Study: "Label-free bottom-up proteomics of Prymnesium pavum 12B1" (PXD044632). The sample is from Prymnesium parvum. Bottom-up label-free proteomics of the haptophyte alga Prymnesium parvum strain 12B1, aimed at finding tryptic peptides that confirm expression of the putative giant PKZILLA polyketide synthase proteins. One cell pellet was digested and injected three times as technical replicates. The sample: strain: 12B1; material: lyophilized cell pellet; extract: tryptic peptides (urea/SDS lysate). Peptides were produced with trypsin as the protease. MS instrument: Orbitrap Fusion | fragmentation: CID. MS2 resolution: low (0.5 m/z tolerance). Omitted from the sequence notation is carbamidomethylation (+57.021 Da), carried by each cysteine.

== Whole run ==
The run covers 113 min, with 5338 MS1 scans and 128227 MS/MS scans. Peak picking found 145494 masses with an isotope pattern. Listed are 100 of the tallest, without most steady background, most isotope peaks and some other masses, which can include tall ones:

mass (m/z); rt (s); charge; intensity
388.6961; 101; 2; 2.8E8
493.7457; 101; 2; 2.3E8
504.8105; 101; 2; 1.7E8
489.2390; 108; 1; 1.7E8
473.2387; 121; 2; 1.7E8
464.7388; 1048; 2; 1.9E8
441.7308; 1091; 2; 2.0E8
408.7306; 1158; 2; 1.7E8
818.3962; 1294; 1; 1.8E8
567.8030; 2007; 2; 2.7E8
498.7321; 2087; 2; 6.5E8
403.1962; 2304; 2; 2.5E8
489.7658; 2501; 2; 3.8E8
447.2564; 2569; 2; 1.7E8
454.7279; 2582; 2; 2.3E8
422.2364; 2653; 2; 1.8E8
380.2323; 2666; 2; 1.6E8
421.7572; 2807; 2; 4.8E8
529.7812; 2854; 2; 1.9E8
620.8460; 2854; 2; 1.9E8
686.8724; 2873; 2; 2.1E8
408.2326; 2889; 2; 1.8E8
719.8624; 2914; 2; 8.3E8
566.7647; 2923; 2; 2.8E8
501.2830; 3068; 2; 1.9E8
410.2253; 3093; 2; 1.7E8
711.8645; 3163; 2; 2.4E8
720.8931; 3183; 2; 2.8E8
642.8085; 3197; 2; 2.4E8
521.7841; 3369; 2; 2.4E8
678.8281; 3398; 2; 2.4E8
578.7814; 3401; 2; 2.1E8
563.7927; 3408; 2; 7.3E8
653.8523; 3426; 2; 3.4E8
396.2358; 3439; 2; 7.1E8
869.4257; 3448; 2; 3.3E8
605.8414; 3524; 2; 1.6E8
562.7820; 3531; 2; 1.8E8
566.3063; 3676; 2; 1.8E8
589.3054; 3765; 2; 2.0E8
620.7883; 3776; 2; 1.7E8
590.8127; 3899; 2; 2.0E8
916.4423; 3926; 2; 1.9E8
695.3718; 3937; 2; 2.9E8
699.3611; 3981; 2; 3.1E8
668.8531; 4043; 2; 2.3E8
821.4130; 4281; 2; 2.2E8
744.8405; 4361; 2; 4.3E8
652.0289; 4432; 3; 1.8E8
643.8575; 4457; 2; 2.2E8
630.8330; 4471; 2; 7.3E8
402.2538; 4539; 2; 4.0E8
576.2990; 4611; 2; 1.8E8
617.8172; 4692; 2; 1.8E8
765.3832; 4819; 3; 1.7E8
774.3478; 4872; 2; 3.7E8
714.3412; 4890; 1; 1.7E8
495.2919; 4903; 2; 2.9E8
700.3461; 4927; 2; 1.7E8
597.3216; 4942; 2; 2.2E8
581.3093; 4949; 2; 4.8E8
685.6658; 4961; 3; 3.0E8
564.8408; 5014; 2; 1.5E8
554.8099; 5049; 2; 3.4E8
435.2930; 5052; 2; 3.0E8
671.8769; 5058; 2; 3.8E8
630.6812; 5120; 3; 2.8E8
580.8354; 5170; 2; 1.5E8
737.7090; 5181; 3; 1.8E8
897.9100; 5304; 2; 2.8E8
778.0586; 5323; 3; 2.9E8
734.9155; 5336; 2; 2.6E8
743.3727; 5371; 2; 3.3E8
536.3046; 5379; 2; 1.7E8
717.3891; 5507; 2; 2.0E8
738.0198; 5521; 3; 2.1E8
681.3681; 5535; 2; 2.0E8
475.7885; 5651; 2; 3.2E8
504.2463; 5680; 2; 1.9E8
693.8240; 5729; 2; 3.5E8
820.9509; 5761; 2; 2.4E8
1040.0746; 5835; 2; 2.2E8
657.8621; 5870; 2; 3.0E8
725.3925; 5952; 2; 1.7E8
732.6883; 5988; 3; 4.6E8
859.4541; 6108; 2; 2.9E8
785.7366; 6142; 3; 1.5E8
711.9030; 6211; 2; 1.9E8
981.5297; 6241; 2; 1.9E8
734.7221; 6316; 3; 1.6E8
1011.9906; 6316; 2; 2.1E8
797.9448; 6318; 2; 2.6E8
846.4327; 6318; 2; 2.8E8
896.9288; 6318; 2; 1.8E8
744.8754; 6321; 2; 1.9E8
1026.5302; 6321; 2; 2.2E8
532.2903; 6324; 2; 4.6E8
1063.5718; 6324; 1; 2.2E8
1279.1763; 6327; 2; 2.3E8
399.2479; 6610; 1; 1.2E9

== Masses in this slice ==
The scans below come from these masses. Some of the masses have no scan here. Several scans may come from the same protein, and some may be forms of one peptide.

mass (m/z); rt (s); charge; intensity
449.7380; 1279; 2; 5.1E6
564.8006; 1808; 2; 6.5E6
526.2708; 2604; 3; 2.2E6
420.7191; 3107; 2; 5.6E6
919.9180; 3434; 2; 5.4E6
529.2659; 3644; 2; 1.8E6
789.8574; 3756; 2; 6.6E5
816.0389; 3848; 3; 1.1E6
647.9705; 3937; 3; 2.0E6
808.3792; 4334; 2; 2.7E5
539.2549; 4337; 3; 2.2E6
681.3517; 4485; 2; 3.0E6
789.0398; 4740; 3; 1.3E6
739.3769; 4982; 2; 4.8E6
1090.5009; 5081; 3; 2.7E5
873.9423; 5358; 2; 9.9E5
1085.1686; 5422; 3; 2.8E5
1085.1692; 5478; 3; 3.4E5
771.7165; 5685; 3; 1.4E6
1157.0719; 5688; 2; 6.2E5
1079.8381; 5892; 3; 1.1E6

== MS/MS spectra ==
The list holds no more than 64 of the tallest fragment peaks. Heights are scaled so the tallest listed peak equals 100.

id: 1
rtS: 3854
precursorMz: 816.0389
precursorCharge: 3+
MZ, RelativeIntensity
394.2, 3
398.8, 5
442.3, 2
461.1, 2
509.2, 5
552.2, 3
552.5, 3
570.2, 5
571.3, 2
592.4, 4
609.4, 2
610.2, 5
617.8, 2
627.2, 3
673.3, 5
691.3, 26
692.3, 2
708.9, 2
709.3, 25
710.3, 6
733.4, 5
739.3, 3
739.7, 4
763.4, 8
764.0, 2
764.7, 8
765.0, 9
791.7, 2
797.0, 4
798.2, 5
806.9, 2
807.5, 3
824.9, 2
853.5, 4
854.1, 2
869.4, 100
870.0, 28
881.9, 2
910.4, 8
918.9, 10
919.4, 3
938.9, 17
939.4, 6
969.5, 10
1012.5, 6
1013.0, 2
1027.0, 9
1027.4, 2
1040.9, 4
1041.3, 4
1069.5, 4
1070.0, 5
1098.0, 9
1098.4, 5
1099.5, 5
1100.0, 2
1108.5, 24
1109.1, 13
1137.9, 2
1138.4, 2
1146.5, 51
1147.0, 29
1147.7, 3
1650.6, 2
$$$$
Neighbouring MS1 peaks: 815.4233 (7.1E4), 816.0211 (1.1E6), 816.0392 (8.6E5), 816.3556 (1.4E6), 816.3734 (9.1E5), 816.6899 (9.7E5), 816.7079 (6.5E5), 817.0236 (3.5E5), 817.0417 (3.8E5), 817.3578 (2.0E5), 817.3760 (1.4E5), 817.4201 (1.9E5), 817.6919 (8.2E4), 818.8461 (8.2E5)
Identified fragments: 442.3 (y4), 763.4 (y14^2), 869.4 (y16^2 +PD), 918.9 (y17^2 +V), 969.5 (y18^2 +T), 1027.0 (y19^2 +D), 1108.5 (y20^2 +Y), 394.2 (b3 +TEY), 509.2 (b4 +D), 610.2 (b5 +T), 709.3 (b6 +V), 592.4 (b5-18), 691.3 (b6-18), 910.4 (y17-18^2 or y17-17^2), 692.3 (b6-18 iso1), 710.3 (b6 iso1)
Match: TEYDTVPDPDAEVKEGEEPPTK (confidence 90%)

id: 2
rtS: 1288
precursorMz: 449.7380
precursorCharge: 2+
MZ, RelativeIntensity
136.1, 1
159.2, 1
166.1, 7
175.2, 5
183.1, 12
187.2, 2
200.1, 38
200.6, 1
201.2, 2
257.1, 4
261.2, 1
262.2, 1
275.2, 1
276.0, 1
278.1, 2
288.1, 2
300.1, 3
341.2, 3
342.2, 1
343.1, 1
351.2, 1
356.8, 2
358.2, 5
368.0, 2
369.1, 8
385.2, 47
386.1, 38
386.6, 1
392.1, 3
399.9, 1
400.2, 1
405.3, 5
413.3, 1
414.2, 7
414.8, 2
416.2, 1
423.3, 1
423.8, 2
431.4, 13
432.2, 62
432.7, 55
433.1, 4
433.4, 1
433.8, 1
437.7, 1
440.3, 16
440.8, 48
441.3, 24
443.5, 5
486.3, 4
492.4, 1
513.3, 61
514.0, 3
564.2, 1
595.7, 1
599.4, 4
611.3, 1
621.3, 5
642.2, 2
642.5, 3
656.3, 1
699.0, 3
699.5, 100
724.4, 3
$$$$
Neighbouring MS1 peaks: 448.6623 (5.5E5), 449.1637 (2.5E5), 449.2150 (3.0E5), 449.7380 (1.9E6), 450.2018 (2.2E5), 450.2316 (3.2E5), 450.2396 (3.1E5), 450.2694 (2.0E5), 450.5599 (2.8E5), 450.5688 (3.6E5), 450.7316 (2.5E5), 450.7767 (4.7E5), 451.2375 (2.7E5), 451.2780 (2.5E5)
Identified fragments: 175.2 (y1 +R), 288.1 (y2 +L), 513.3 (y4 +PQ), 642.5 (y5 +E), 699.5 (y6 +G), 414.2 (y7^2 +Q), 200.1 (b2 +AQ), 257.1 (b3 +G), 724.4 (b7), 183.1 (b2-17), 369.1 (b4-17), 358.2 (a4), 440.8 (p-18^2)
Match: AQGEPQLR (confidence 99%)

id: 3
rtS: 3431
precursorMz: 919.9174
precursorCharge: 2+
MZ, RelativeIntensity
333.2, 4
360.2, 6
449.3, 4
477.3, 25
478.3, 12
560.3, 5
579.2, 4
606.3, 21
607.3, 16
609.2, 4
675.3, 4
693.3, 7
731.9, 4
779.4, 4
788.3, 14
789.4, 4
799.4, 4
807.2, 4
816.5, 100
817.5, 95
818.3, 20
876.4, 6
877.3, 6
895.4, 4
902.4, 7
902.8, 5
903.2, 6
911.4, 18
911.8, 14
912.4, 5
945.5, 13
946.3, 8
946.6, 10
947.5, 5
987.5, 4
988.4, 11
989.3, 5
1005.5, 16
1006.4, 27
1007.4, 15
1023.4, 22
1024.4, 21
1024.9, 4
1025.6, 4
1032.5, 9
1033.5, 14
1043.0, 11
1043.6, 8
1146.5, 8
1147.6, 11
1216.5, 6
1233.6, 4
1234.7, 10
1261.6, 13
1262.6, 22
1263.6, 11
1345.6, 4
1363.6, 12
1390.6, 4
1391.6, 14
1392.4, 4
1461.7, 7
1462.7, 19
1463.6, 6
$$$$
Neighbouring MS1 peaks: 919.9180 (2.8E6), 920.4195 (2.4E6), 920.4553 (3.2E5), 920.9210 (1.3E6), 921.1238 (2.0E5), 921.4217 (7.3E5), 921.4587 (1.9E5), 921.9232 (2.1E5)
Identified fragments: 333.2 (y3 +GTR), 477.3 (y5 +GS), 606.3 (y6 +E), 816.5 (y8 +PI), 945.5 (y9 +E), 1032.5 (y10 +S), 1146.5 (y11 +N), 1261.6 (y12 +D), 1390.6 (y13 +E), 1461.7 (y14 +A), 449.3 (b4), 693.3 (b6 +ED), 1023.4 (b9 +NSE), 1233.6 (b11 +PI), 799.4 (y8-17), 360.2 (b3-18), 560.3 (b5-18), 675.3 (b6-18), 876.4 (b8-18), 877.3 (b8-17), 1005.5 (b9-18), 1006.4 (b9-17), 1216.5 (b11-17), 1345.6 (b12-17), 779.4 (a7), 1007.4 (b9-17 iso1)
Match: YTIAEDNSEPIEGSGTR (confidence 99%)

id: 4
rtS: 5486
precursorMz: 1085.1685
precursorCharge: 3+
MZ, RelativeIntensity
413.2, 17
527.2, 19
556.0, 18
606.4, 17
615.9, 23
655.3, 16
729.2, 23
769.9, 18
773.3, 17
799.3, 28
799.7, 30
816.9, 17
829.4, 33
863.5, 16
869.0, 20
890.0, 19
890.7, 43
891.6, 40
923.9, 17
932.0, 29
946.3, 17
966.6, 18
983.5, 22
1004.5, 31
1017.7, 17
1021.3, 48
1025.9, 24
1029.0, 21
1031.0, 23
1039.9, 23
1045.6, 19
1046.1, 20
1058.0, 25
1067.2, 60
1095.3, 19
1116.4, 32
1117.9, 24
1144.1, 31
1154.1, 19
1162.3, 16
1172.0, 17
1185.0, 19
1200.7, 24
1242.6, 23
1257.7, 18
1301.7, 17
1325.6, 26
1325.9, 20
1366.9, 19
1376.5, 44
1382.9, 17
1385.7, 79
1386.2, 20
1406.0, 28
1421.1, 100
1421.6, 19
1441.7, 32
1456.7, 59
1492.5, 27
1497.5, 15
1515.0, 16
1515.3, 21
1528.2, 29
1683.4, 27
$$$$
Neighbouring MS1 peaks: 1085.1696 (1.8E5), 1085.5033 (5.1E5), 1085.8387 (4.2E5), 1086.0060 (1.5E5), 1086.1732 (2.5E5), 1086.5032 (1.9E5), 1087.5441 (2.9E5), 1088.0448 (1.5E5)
Identified fragments: 890.7 (y8), 1117.9 (y10 +IN), 923.9 (y17^2), 1017.7 (y19^2 +GM), 1046.1 (y20^2 +G), 1185.0 (y22^2 +M[Oxidation]M), 1242.6 (y23^2 +D), 1385.7 (y26^2 +GND), 1421.1 (y27^2 +A), 1456.7 (y28^2 +A), 1492.5 (y29^2 +A), 1528.2 (y30^2 +A), 413.2 (b5), 655.3 (b8 +AGN), 1116.4 (b23-18^2), 1004.5 (y9 or b21^2)
Match: AQAAAAGNDDM[Oxidation]MGGMGMSPNLEINPTHPVVLK (confidence 55%) or AQAAAAGNDDMM[Oxidation]GGMGMSPNLEINPTHPVVLK (confidence 40%)
The doubt is over which residue is modified.

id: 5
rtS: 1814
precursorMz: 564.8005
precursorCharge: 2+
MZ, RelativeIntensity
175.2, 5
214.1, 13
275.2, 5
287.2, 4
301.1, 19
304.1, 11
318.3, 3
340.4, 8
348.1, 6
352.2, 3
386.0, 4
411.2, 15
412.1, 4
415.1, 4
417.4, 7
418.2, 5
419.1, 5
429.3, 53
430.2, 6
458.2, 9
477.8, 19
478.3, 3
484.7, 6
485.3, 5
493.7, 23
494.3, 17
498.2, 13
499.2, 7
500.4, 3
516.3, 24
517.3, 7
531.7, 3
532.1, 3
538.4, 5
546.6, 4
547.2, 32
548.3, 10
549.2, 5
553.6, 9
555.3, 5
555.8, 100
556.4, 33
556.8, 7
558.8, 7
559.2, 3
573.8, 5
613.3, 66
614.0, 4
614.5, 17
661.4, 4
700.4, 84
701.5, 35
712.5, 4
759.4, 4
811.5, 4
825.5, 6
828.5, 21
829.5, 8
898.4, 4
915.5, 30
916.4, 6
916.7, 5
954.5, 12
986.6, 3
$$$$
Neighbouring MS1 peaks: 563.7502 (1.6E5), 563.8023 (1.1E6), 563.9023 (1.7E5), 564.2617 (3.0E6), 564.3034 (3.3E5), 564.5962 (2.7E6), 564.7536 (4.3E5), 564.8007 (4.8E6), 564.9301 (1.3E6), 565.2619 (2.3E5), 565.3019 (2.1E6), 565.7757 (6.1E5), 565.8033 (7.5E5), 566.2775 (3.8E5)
Identified fragments: 175.2 (y1 +R), 304.1 (y2 +E), 417.4 (y3 +L), 516.3 (y4 +V), 700.4 (y6 +SP), 828.5 (y7 +Q), 915.5 (y8 +S), 458.2 (y8^2), 986.6 (y9 +A), 493.7 (y9^2), 214.1 (b3 +AAA), 301.1 (b4 +S), 429.3 (b5 +Q), 712.5 (b8 +SPV), 825.5 (b9 +L), 954.5 (b10 +E), 287.2 (y2-17), 811.5 (y7-17), 898.4 (y8-17), 411.2 (b5-18), 498.2 (b6-18), 613.3 (y5 or b7), 555.8 (p-18^2), 430.2 (b5 iso1), 517.3 (y4 iso1), 701.5 (y6 iso1), 829.5 (y7 iso1), 916.4 (y8 iso1)
Match: AAASQSPVLER (confidence 99%)

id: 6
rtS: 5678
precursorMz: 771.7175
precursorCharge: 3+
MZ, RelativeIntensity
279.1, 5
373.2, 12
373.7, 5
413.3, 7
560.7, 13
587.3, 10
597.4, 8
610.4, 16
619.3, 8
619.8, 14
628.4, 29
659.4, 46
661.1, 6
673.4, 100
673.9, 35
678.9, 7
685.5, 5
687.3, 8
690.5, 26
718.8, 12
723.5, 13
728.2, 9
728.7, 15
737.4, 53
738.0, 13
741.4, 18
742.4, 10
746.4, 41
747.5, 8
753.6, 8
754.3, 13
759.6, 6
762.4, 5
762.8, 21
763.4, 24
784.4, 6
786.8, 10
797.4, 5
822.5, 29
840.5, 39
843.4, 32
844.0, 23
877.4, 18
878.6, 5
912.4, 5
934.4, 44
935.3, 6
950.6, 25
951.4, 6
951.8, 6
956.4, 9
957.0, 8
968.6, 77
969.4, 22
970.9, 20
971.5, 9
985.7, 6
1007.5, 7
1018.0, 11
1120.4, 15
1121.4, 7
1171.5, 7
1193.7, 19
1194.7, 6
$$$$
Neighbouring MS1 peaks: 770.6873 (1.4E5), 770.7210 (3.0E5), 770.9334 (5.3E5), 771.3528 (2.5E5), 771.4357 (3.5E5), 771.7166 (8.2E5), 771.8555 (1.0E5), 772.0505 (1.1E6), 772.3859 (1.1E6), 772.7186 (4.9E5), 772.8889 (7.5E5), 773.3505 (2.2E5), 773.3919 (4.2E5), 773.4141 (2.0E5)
Identified fragments: 659.4 (y5), 746.4 (y6 +S), 373.7 (y6^2), 877.4 (y7 +M), 934.4 (y8 +G), 1120.4 (y9 +W), 560.7 (y9^2), 673.4 (y11^2 +PQ), 737.4 (y12^2 +Q), 786.8 (y13^2 +V), 843.4 (y14^2 +L), 970.9 (y17^2 +PSA), 373.2 (b4), 628.4 (b7 +PSA), 741.4 (b8 +L), 840.5 (b9 +V), 968.6 (b10 +Q), 1193.7 (b12 +PQ), 597.4 (b12^2), 690.5 (b13^2 +W), 718.8 (b14^2 +G), 784.4 (b15^2 +M), 610.4 (b7-18), 723.5 (b8-18), 822.5 (b9-18), 950.6 (b10-18), 742.4 (b8 iso1), 747.5 (y6 iso1), 878.6 (y7 iso1), 935.3 (y8 iso1), 969.4 (b10 iso1), 1121.4 (y9 iso1), 1194.7 (b12 iso1)
Match: LTASPSALVQPQWGMSPQMQR (confidence 99%)

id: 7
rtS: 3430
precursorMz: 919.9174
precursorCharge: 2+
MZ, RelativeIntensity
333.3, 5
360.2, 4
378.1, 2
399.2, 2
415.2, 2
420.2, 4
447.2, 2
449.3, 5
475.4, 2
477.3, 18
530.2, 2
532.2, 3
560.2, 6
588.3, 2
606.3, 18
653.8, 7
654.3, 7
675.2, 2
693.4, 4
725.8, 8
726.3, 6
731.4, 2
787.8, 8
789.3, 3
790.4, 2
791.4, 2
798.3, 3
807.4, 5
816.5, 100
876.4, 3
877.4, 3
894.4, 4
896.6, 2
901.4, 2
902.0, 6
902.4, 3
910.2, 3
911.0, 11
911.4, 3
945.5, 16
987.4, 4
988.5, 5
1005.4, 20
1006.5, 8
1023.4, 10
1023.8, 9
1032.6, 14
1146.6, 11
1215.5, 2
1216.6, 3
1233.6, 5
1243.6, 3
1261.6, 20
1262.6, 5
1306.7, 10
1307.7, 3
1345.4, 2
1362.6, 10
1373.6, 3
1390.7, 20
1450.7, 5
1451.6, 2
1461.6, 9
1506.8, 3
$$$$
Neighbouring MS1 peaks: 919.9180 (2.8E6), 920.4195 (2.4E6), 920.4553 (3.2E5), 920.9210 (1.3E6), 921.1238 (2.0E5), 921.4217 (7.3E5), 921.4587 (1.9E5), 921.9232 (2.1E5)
The same precursor as scan 3 and at about the same time. Shared peaks include that scan's y6, y8, y9, y10, y11, y12, y13 and y14.
Identified fragments: 333.3 (y3 +GTR), 420.2 (y4 +S), 477.3 (y5 +G), 606.3 (y6 +E), 816.5 (y8 +PI), 945.5 (y9 +E), 1032.6 (y10 +S), 1146.6 (y11 +N), 1261.6 (y12 +D), 1390.7 (y13 +E), 1461.6 (y14 +A), 731.4 (y14^2), 449.3 (b4), 693.4 (b6 +ED), 807.4 (b7 +N), 894.4 (b8 +S), 1023.4 (b9 +E), 1233.6 (b11 +PI), 1362.6 (b12 +E), 1506.8 (b14 +GS), 588.3 (y6-18), 1243.6 (y12-18), 1373.6 (y13-17), 360.2 (b3-18), 560.2 (b5-18), 789.3 (b7-18), 876.4 (b8-18), 1005.4 (b9-18), 1216.6 (b11-17), 911.0 (p-18^2), 1262.6 (y12 iso1)
Match: YTIAEDNSEPIEGSGTR (confidence 99%)

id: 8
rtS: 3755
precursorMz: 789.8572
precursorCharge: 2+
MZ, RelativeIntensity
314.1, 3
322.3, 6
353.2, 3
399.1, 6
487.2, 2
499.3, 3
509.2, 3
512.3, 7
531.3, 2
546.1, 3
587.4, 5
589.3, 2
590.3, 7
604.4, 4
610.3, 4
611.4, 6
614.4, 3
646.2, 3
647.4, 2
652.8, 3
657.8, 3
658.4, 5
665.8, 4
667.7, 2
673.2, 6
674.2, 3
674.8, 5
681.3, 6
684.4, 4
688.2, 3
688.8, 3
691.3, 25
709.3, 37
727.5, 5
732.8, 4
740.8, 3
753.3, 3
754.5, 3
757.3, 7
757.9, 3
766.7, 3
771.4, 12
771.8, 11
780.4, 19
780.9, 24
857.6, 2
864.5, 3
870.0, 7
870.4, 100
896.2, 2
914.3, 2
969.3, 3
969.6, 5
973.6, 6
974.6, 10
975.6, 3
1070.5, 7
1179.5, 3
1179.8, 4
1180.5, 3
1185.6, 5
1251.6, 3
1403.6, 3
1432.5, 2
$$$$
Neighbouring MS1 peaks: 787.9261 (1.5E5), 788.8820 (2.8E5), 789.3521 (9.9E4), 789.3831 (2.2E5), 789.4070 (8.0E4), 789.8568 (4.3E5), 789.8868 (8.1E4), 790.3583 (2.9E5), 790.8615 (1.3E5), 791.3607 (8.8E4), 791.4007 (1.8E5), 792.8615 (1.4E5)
Compared with scan 1, the neutral mass is about 867.40 Da lighter. Recurring here: scan 1's b4, b5 and b6.
Identified fragments: 658.4 (y6), 870.4 (y8 +PD), 969.6 (y9 +V), 1070.5 (y10 +T), 1185.6 (y11 +D), 509.2 (b4), 610.3 (b5 +T), 709.3 (b6 +V), 1432.5 (b13), 691.3 (b6-18), 681.3 (a6), 780.9 (p-18^2)
Match: TEYDTVPDPDAEVK (confidence 99%)

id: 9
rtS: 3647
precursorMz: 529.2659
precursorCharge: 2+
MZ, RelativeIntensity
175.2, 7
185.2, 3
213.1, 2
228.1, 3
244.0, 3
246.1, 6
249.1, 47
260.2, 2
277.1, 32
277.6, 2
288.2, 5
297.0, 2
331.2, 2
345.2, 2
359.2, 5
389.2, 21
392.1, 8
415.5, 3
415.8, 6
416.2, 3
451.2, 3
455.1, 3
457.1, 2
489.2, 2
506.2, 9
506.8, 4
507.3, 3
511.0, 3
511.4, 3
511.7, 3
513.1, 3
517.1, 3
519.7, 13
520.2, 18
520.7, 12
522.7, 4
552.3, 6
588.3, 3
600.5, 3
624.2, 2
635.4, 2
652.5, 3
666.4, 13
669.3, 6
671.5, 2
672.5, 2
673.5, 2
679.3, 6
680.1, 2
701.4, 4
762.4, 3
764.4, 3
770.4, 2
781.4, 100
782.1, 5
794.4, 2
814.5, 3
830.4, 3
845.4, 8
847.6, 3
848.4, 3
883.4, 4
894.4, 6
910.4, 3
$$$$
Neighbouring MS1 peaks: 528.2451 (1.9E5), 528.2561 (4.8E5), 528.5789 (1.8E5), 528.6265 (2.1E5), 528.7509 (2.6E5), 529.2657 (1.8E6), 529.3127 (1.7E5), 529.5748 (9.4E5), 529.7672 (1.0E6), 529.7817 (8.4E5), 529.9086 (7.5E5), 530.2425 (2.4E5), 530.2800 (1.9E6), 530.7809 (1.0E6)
Identified fragments: 175.2 (y1 +R), 288.2 (y2 +I), 389.2 (y3 +T), 552.3 (y4 +Y), 666.4 (y5 +N), 781.4 (y6 +D), 894.4 (y7 +L), 277.1 (b2 +YL), 392.1 (b3 +D), 506.2 (b4 +N), 669.3 (b5 +Y), 770.4 (b6 +T), 883.4 (b7 +I), 489.2 (b4-17), 249.1 (a2), 520.2 (p-18^2)
Match: YLDNYTIR (confidence 99%)

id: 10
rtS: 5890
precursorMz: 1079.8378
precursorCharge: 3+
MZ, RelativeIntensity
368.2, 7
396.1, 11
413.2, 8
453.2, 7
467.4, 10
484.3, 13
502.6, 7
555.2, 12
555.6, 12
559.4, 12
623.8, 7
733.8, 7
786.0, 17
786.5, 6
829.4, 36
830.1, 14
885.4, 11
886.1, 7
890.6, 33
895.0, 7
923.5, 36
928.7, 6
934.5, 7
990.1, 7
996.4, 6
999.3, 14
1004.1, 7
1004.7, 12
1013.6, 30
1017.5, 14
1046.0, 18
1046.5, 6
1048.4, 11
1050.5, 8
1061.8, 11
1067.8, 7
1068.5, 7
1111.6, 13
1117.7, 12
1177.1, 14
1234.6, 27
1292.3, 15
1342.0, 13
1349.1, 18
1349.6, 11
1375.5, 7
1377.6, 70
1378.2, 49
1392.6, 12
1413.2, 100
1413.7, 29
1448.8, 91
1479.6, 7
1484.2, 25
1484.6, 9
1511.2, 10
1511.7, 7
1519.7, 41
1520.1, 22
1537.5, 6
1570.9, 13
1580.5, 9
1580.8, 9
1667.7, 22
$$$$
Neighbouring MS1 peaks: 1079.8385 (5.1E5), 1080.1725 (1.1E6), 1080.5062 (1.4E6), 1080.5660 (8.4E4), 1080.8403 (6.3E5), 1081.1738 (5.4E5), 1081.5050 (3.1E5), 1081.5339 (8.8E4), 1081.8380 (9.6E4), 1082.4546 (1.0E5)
Identified fragments: 555.2 (y5), 890.6 (y8 +PTH), 1004.7 (y9 +N), 559.4 (y10^2 +I), 623.8 (y11^2 +E), 1570.9 (y14 +PNL), 786.0 (y14^2), 829.4 (y15^2 +S), 895.0 (y16^2 +M), 923.5 (y17^2 +G), 1017.5 (y19^2 +GM), 1046.0 (y20^2 +G), 1111.6 (y21^2 +M), 1177.1 (y22^2 +M), 1234.6 (y23^2 +D), 1292.3 (y24^2 +D), 1349.1 (y25^2 +N), 1377.6 (y26^2 +G), 1413.2 (y27^2 +A), 1448.8 (y28^2 +A), 1484.2 (y29^2 +A), 990.1 (y29^3), 1519.7 (y30^2 +A), 1013.6 (y30^3), 413.2 (b5), 484.3 (b6 +A), 885.4 (b10), 1392.6 (b15), 1580.8 (b17 +GM), 1667.7 (b18 +S), 996.4 (b21^2 +PNL), 1342.0 (b27^2), 886.1 (y16-18^2), 396.1 (b5-17), 467.4 (b6-17), 999.3 (b11-17), 1375.5 (b15-17), 1117.7 (y10 or b23^2)
Match: AQAAAAGNDDMMGGMGMSPNLEINPTHPVVLK (confidence 99%)

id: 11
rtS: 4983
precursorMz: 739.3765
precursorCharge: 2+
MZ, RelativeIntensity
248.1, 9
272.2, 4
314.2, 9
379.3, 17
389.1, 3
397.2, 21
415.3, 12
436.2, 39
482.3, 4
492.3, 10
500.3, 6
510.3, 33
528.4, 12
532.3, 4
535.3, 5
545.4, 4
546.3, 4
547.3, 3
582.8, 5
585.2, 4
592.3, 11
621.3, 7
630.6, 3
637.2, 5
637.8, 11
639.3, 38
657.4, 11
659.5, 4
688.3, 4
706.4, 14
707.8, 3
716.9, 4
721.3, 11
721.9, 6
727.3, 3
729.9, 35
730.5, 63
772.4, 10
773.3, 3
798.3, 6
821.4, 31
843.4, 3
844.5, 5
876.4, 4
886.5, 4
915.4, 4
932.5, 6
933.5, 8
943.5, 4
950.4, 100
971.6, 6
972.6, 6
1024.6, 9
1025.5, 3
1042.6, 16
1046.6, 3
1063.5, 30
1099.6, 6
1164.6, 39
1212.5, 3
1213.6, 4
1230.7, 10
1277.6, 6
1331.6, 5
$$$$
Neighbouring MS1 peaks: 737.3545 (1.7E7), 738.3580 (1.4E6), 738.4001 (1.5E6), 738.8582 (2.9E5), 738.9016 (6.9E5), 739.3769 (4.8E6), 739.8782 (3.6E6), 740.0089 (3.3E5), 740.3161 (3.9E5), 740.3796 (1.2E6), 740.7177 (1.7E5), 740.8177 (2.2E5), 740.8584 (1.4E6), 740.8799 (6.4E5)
Identified fragments: 248.1 (y2 +TK), 379.3 (y3 +M), 436.2 (y4 +G), 535.3 (y5 +V), 592.3 (y6 +G), 706.4 (y7 +N), 821.4 (y8 +D), 950.4 (y9 +E), 1063.5 (y10 +I), 532.3 (y10^2), 1164.6 (y11 +T), 582.8 (y11^2), 1277.6 (y12 +L), 314.2 (b3 +SLL), 415.3 (b4 +T), 528.4 (b5 +I), 657.4 (b6 +E), 772.4 (b7 +D), 886.5 (b8 +N), 943.5 (b9 +G), 1042.6 (b10 +V), 1099.6 (b11 +G), 1230.7 (b12 +M), 1331.6 (b13 +T), 688.3 (y7-18), 932.5 (y9-18), 933.5 (y9-17), 397.2 (b4-18), 510.3 (b5-18), 1024.6 (b10-18), 1212.5 (b12-18), 1213.6 (b12-17), 500.3 (a5), 639.3 (y12^2 or b6-18), 730.5 (p-18^2), 773.3 (b7 iso1)
Match: SLLTIEDNGVGMTK (confidence 99%)

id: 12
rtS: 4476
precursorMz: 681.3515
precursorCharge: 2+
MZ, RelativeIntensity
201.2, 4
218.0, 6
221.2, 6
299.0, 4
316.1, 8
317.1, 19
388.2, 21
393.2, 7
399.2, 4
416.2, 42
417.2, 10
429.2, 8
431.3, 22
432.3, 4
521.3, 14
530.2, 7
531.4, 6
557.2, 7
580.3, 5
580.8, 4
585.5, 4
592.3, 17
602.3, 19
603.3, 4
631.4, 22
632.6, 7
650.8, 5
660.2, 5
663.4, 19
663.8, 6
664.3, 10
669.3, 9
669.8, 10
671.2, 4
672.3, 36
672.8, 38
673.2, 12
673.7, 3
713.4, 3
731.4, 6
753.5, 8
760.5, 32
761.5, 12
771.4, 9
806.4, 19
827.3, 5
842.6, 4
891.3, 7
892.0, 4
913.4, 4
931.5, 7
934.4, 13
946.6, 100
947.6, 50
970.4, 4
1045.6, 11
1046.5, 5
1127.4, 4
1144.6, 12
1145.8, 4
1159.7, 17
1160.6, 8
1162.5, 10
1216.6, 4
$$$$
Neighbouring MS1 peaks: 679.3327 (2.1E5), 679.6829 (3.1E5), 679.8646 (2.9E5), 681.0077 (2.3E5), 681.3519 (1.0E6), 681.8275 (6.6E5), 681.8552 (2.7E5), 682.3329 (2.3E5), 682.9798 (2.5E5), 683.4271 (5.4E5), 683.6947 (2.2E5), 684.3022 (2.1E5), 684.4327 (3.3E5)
Identified fragments: 218.0 (y2 +AK), 431.3 (y4 +NV), 631.4 (y6 +TV), 760.5 (y7 +E), 946.6 (y8 +W), 1045.6 (y9 +V), 1159.7 (y10 +N), 580.3 (y10^2), 416.2 (b4), 602.3 (b5 +W), 731.4 (b6 +E), 931.5 (b8 +TV), 1144.6 (b10 +NV), 201.2 (y2-17), 399.2 (b4-17), 713.4 (b6-18), 913.4 (b8-18), 388.2 (a4), 317.1 (b3 or y3), 672.8 (p-18^2), 417.2 (b4 iso1), 432.3 (y4 iso1), 603.3 (b5 iso1), 761.5 (y7 iso1), 947.6 (y8 iso1), 1046.5 (y9 iso1), 1145.8 (b10 iso1), 1160.6 (y10 iso1)
Match: TTNVWETVNVAK (confidence 99%)

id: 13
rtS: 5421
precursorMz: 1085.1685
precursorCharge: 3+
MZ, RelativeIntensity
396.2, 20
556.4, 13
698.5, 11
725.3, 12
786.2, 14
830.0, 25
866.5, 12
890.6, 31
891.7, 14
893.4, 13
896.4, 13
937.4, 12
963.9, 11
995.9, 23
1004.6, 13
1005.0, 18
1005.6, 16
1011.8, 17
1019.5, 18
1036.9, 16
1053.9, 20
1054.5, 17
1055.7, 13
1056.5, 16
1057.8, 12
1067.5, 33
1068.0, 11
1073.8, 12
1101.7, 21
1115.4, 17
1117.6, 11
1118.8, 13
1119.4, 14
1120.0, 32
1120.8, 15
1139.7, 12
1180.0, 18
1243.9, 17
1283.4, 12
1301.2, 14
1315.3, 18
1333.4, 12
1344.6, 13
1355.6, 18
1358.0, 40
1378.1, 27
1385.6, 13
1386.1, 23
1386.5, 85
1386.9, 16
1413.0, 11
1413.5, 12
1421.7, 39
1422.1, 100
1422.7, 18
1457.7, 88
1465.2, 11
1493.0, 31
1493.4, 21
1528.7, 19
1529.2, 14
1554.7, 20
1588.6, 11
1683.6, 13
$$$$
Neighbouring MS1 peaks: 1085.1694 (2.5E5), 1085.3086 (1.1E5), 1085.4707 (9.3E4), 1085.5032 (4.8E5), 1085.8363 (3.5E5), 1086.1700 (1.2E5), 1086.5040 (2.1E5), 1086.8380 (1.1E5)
Against scan 10, this peptide measures about 15.99 Da heavier. The peaks in common include scan 10's y8 and y14^2. Shifted by that mass, divided by the ion's charge: scan 10's b18 to 1683.6, y20^2 to 1053.9, y21^2 to 1120.0, y26^2 to 1386.1.
Identified fragments: 890.6 (y8), 1117.6 (y10 +IN), 786.2 (y14^2), 1053.9 (y20^2), 1120.0 (y21^2 +M), 1386.1 (y26^2), 725.3 (b16^2), 1683.6 (b18 +M[Oxidation]S), 1554.7 (b31^2), 396.2 (b5-17), 1004.6 (y9 or b21^2), 891.7 (y8 iso1)
Match: AQAAAAGNDDMMGGMGM[Oxidation]SPNLEINPTHPVVLK (confidence 50%) or AQAAAAGNDDMMGGM[Oxidation]GMSPNLEINPTHPVVLK (confidence 30%)
The doubt is over which residue is modified.

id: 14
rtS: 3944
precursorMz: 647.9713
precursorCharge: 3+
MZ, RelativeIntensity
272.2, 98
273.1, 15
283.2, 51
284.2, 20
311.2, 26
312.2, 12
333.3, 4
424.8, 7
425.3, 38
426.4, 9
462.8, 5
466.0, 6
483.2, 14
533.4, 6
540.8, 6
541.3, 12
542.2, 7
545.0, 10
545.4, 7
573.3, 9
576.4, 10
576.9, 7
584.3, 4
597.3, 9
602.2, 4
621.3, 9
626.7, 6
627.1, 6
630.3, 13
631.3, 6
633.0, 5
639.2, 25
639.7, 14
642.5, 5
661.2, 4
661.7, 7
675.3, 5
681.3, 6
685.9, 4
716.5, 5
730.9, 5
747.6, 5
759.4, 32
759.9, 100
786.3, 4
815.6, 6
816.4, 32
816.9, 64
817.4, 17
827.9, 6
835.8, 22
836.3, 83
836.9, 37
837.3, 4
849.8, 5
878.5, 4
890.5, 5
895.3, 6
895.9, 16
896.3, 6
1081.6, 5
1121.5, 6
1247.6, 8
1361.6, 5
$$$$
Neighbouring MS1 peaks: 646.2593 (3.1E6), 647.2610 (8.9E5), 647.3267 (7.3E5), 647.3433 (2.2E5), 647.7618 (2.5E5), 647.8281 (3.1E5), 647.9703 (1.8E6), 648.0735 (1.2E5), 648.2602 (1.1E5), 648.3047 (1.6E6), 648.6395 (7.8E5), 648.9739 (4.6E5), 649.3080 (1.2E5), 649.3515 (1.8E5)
Identified fragments: 272.2 (y2 +PR), 573.3 (y5 +GED), 815.6 (y7 +EI), 597.3 (y11^2), 633.0 (y12^2 +A), 661.7 (y13^2 +G), 759.4 (y15^2 +PV), 816.4 (y16^2 +N), 545.0 (y16^3), 311.2 (b2 +YF), 425.3 (b3 +N), 621.3 (b5 +PV), 836.3 (b16^2), 1247.6 (y12-17), 483.2 (b9-18^2), 283.2 (a2), 426.4 (b3 iso1)
Match: YFNPVGAHPSGEIGEDPR (confidence 99%)

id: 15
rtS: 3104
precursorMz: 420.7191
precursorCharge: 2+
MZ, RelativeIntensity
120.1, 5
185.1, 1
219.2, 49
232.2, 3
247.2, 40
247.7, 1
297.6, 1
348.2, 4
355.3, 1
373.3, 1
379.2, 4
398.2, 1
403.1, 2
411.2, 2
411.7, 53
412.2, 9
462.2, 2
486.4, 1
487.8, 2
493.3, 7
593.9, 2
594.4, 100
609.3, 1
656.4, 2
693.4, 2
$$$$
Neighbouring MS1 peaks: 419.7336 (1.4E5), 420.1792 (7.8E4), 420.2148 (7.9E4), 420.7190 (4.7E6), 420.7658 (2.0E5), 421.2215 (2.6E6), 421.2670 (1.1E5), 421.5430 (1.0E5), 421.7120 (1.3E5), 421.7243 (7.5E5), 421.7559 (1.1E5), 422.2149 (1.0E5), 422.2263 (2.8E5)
Identified fragments: 232.2 (y2 +GR), 379.2 (y3 +F), 493.3 (y4 +N), 594.4 (y5 +T), 693.4 (y6 +V), 247.2 (b2 +FV), 348.2 (b3 +T), 462.2 (b4 +N), 609.3 (b5 +F), 219.2 (a2), 411.7 (p-18^2)
Match: FVTNFGR (confidence 99%)

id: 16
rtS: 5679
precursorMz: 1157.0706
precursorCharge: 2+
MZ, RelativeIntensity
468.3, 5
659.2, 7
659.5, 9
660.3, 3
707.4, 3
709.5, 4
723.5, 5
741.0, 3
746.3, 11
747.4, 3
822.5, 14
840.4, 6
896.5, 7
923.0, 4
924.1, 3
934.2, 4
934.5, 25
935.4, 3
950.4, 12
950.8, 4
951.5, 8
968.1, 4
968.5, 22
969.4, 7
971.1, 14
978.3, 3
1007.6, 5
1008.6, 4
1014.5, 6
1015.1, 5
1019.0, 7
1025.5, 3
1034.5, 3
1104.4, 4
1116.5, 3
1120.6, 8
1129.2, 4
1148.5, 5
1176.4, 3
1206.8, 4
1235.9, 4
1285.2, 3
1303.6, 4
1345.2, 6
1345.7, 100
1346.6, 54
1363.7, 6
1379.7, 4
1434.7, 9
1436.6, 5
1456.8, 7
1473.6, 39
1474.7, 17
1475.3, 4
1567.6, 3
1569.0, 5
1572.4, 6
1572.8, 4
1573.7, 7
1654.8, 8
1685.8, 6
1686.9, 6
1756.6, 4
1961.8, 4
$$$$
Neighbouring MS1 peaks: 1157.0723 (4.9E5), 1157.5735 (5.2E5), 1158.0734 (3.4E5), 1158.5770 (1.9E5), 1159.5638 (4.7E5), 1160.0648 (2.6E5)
Same neutral mass as scan 6, in a different charge state and at about the same time. Shared peaks include scan 6's b9, b10, y5, y6, y8, y9 and y17^2.
Identified fragments: 659.5 (y5), 746.3 (y6 +S), 934.5 (y8 +GM), 1120.6 (y9 +W), 1345.7 (y11 +PQ), 1473.6 (y12 +Q), 1572.8 (y13 +V), 1685.8 (y14 +L), 971.1 (y17^2 +PSA), 1014.5 (y18^2 +S), 840.4 (b9), 968.5 (b10 +Q), 1379.7 (b13 +PQW), 1436.6 (b14 +G), 1567.6 (b15 +M), 1654.8 (b16 +S), 723.5 (b8-18), 822.5 (b9-18), 950.4 (b10-18), 747.4 (y6 iso1), 935.4 (y8 iso1), 969.4 (b10 iso1), 1346.6 (y11 iso1), 1474.7 (y12 iso1), 1686.9 (y14 iso1)
Match: LTASPSALVQPQWGMSPQMQR (confidence 99%)

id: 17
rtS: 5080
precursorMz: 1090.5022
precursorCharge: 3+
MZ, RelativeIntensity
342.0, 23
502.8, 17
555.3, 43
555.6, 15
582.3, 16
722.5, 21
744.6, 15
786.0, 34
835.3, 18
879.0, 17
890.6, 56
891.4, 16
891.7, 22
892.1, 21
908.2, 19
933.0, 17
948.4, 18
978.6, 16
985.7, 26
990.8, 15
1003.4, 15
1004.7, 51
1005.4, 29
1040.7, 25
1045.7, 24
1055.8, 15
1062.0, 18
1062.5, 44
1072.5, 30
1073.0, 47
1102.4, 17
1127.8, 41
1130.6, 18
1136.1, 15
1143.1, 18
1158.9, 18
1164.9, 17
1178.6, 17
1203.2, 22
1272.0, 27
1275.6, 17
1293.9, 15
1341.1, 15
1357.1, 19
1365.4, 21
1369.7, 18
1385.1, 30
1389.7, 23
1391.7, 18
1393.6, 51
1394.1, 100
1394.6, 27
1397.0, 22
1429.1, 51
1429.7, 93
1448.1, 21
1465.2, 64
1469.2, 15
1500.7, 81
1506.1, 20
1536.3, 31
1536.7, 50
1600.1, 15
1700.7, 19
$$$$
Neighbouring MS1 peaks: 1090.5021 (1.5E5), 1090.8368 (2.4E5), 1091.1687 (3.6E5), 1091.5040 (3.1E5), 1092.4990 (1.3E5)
Compared with scan 10, the neutral mass is about 31.99 Da heavier. Recurring here: scan 10's y5, y8, y9 and y14^2. Moved by the same mass, divided by the ion's charge: that scan's y20^2 to 1062.0, y21^2 to 1127.8, y25^2 to 1365.4, y26^2 to 1393.6, y27^2 to 1429.1.
Identified fragments: 555.3 (y5), 890.6 (y8 +PTH), 1004.7 (y9 +N), 502.8 (y9^2), 786.0 (y14^2), 1005.4 (y18^2), 1062.0 (y20^2 +GG), 1127.8 (y21^2 +M), 1365.4 (y25^2), 1393.6 (y26^2 +G), 1429.1 (y27^2 +A), 1500.7 (y29^2 +AA), 1600.1 (y31^2 +QA), 342.0 (b4), 1506.1 (b30^2), 1003.4 (b21-18^2)
Match: AQAAAAGNDDMMGGM[Oxidation]GM[Oxidation]SPNLEINPTHPVVLK (confidence 65%) or AQAAAAGNDDMM[Oxidation]GGMGM[Oxidation]SPNLEINPTHPVVLK (confidence 10%) or AQAAAAGNDDMM[Oxidation]GGM[Oxidation]GMSPNLEINPTHPVVLK (confidence 5%)
The doubt is over which residue is modified.

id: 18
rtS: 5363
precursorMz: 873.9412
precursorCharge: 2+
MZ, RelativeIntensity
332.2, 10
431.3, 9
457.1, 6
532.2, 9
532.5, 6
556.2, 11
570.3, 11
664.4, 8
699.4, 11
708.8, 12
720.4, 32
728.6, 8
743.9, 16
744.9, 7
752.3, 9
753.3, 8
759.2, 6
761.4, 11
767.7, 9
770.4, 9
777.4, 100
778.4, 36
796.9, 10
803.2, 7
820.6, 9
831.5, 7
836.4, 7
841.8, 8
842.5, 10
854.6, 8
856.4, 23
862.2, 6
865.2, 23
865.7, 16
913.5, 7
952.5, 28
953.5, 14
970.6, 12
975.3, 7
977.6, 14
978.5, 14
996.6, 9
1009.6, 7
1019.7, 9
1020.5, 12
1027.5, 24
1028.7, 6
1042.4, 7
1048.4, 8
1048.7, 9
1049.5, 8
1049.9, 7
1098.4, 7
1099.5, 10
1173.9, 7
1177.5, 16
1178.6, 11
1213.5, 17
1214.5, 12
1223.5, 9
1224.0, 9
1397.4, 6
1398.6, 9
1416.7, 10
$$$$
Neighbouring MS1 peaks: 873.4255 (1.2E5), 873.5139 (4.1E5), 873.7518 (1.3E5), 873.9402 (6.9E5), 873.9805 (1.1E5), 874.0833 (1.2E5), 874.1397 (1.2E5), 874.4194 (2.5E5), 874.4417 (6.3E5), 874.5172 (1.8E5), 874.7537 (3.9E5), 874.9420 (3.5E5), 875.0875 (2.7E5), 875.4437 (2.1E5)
Identified fragments: 332.2 (y3 +GQK), 431.3 (y4 +V), 532.2 (y5 +T), 720.4 (y7 +GM), 777.4 (y8 +G), 977.6 (y10 +TV), 1048.7 (y11 +A), 1177.5 (y12 +E), 570.3 (b5), 699.4 (b6 +E), 770.4 (b7 +A), 970.6 (b9 +TV), 1027.5 (b10 +G), 752.3 (b7-18), 952.5 (b9-18), 1009.6 (b10-18), 1398.6 (b14-17), 865.2 (p-18^2), 778.4 (y8 iso1), 1028.7 (b10 iso1), 1178.6 (y12 iso1)
Match: VINGWEATVGGMTVGQK (confidence 99%)

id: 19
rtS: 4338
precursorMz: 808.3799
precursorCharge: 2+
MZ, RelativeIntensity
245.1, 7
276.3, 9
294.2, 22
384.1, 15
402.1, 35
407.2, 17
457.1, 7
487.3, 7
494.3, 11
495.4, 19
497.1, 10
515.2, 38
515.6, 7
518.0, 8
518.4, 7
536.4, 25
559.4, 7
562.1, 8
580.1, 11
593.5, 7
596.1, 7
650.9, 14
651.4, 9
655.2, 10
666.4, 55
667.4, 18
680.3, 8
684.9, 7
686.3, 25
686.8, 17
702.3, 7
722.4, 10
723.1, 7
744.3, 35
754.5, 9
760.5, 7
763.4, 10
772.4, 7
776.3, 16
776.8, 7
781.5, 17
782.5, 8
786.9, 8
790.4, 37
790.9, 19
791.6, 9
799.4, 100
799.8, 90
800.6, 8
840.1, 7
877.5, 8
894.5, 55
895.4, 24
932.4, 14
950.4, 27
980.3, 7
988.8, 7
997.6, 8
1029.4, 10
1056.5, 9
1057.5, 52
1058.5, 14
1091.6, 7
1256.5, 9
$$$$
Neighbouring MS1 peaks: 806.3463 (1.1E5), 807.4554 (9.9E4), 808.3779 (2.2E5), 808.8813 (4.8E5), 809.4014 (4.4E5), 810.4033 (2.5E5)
Against scan 9, the neutral mass is about 558.23 Da heavier. The peaks in common include scan 9's y5, y6 and y7. Shifted by that mass: that scan's b3 to 950.4 (b8 here).
Identified fragments: 666.4 (y5), 781.5 (y6 +D), 894.5 (y7 +L), 1057.5 (y8 +Y), 593.5 (y9^2 +K), 650.9 (y10^2 +D), 686.3 (y11^2 +A), 744.3 (y12^2 +D), 245.1 (b2 +ED), 559.4 (b5 +ADK), 722.4 (b6 +Y), 950.4 (b8 +LD), 763.4 (y6-18), 877.5 (y7-17), 932.4 (b8-18), 799.4 (p-18^2), 667.4 (y5 iso1), 782.5 (y6 iso1), 895.4 (y7 iso1), 1058.5 (y8 iso1)
Match: EDADKYLDNYTIR (confidence 99%)

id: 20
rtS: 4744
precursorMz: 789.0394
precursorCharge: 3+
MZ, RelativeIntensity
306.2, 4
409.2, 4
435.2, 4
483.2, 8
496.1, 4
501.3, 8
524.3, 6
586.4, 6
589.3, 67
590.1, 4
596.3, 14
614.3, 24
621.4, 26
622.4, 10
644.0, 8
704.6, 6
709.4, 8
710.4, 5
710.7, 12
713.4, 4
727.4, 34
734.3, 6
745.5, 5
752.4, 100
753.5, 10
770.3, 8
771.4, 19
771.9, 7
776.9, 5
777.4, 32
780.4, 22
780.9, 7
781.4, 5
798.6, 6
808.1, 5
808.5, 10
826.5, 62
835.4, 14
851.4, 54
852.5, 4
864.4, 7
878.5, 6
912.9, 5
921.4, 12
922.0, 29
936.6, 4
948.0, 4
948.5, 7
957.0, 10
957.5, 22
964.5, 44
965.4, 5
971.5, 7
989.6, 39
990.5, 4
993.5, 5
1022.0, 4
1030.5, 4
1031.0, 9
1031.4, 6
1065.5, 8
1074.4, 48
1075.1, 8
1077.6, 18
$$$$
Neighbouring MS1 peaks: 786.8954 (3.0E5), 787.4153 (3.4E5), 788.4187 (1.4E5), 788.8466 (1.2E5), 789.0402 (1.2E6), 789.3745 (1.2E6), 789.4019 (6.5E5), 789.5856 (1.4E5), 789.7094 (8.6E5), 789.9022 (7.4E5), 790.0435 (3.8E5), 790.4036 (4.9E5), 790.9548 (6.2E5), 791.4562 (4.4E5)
Identified fragments: 409.2 (y3 +YVK), 621.4 (y5 +PD), 835.4 (y7 +TL), 936.6 (y8 +T), 993.5 (y9 +G), 770.3 (y14^2), 957.0 (y18^2), 1031.0 (y19^2 +F), 1074.4 (y20^2 +S), 306.2 (b3 +FAS), 1077.6 (y10-17), 435.2 (b4-18), 921.4 (y17^2 or b18^2), 622.4 (y5 iso1)
Match: FASFASSESNDKTGTTLPDYVK (confidence 99%)

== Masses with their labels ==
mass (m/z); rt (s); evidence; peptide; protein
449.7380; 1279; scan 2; AQGEPQLR; Histidine kinase/HSP90-like ATPase domain-containing protein (A0AB34JB56)
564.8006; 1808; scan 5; AAASQSPVLER; Histidine kinase/HSP90-like ATPase domain-containing protein (A0AB34JB56)
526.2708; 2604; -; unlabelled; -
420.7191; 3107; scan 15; FVTNFGR; Histidine kinase/HSP90-like ATPase domain-containing protein (A0AB34JB56)
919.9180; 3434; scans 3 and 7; YTIAEDNSEPIEGSGTR; Histidine kinase/HSP90-like ATPase domain-containing protein (A0AB34JB56)
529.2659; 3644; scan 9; YLDNYTIR; Histidine kinase/HSP90-like ATPase domain-containing protein (A0AB34JB56)
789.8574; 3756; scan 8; TEYDTVPDPDAEVK; Histidine kinase/HSP90-like ATPase domain-containing protein (A0AB34JB56)
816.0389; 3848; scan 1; TEYDTVPDPDAEVKEGEEPPTK; Histidine kinase/HSP90-like ATPase domain-containing protein (A0AB34JB56)
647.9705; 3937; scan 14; YFNPVGAHPSGEIGEDPR; UDP-glucose 4-epimerase (A0AB34JPS7)
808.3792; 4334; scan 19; EDADKYLDNYTIR; Histidine kinase/HSP90-like ATPase domain-containing protein (A0AB34JB56)
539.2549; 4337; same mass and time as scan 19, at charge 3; EDADKYLDNYTIR; Histidine kinase/HSP90-like ATPase domain-containing protein (A0AB34JB56)
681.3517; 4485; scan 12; TTNVWETVNVAK; Histidine kinase/HSP90-like ATPase domain-containing protein (A0AB34JB56)
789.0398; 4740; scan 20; FASFASSESNDKTGTTLPDYVK; Histidine kinase/HSP90-like ATPase domain-containing protein (A0AB34JB56)
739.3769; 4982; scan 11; SLLTIEDNGVGMTK; Histidine kinase/HSP90-like ATPase domain-containing protein (A0AB34JB56)
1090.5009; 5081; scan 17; AQAAAAGNDDMMGGM[Oxidation]GM[Oxidation]SPNLEINPTHPVVLK (site uncertain); Histidine kinase/HSP90-like ATPase domain-containing protein (A0AB34JB56)
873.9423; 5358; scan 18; VINGWEATVGGMTVGQK; peptidylprolyl isomerase (A0AB34ITH6)
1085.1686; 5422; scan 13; AQAAAAGNDDMMGGMGM[Oxidation]SPNLEINPTHPVVLK (site uncertain); Histidine kinase/HSP90-like ATPase domain-containing protein (A0AB34JB56)
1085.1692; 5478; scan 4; AQAAAAGNDDM[Oxidation]MGGMGMSPNLEINPTHPVVLK (site uncertain); Histidine kinase/HSP90-like ATPase domain-containing protein (A0AB34JB56)
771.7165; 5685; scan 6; LTASPSALVQPQWGMSPQMQR; Histidine kinase/HSP90-like ATPase domain-containing protein (A0AB34JB56)
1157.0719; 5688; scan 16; LTASPSALVQPQWGMSPQMQR; Histidine kinase/HSP90-like ATPase domain-containing protein (A0AB34JB56)
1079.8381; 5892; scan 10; AQAAAAGNDDMMGGMGMSPNLEINPTHPVVLK; Histidine kinase/HSP90-like ATPase domain-containing protein (A0AB34JB56)

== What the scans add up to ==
- Scans 1, 2, 3, 4, 5, 6, 7, 8, 9, 10, 11, 12, 13, 15, 16, 17, 19 and 20: 13 peptides of Histidine kinase/HSP90-like ATPase domain-containing protein (AB1Y20_002618, A0AB34JB56). These scans cover residues 172-185, 240-247, 256-272, 279-291, 312-333, 338-349, 495-501, 520-541, 559-569, 652-672 and 676-707 of its 814 residues.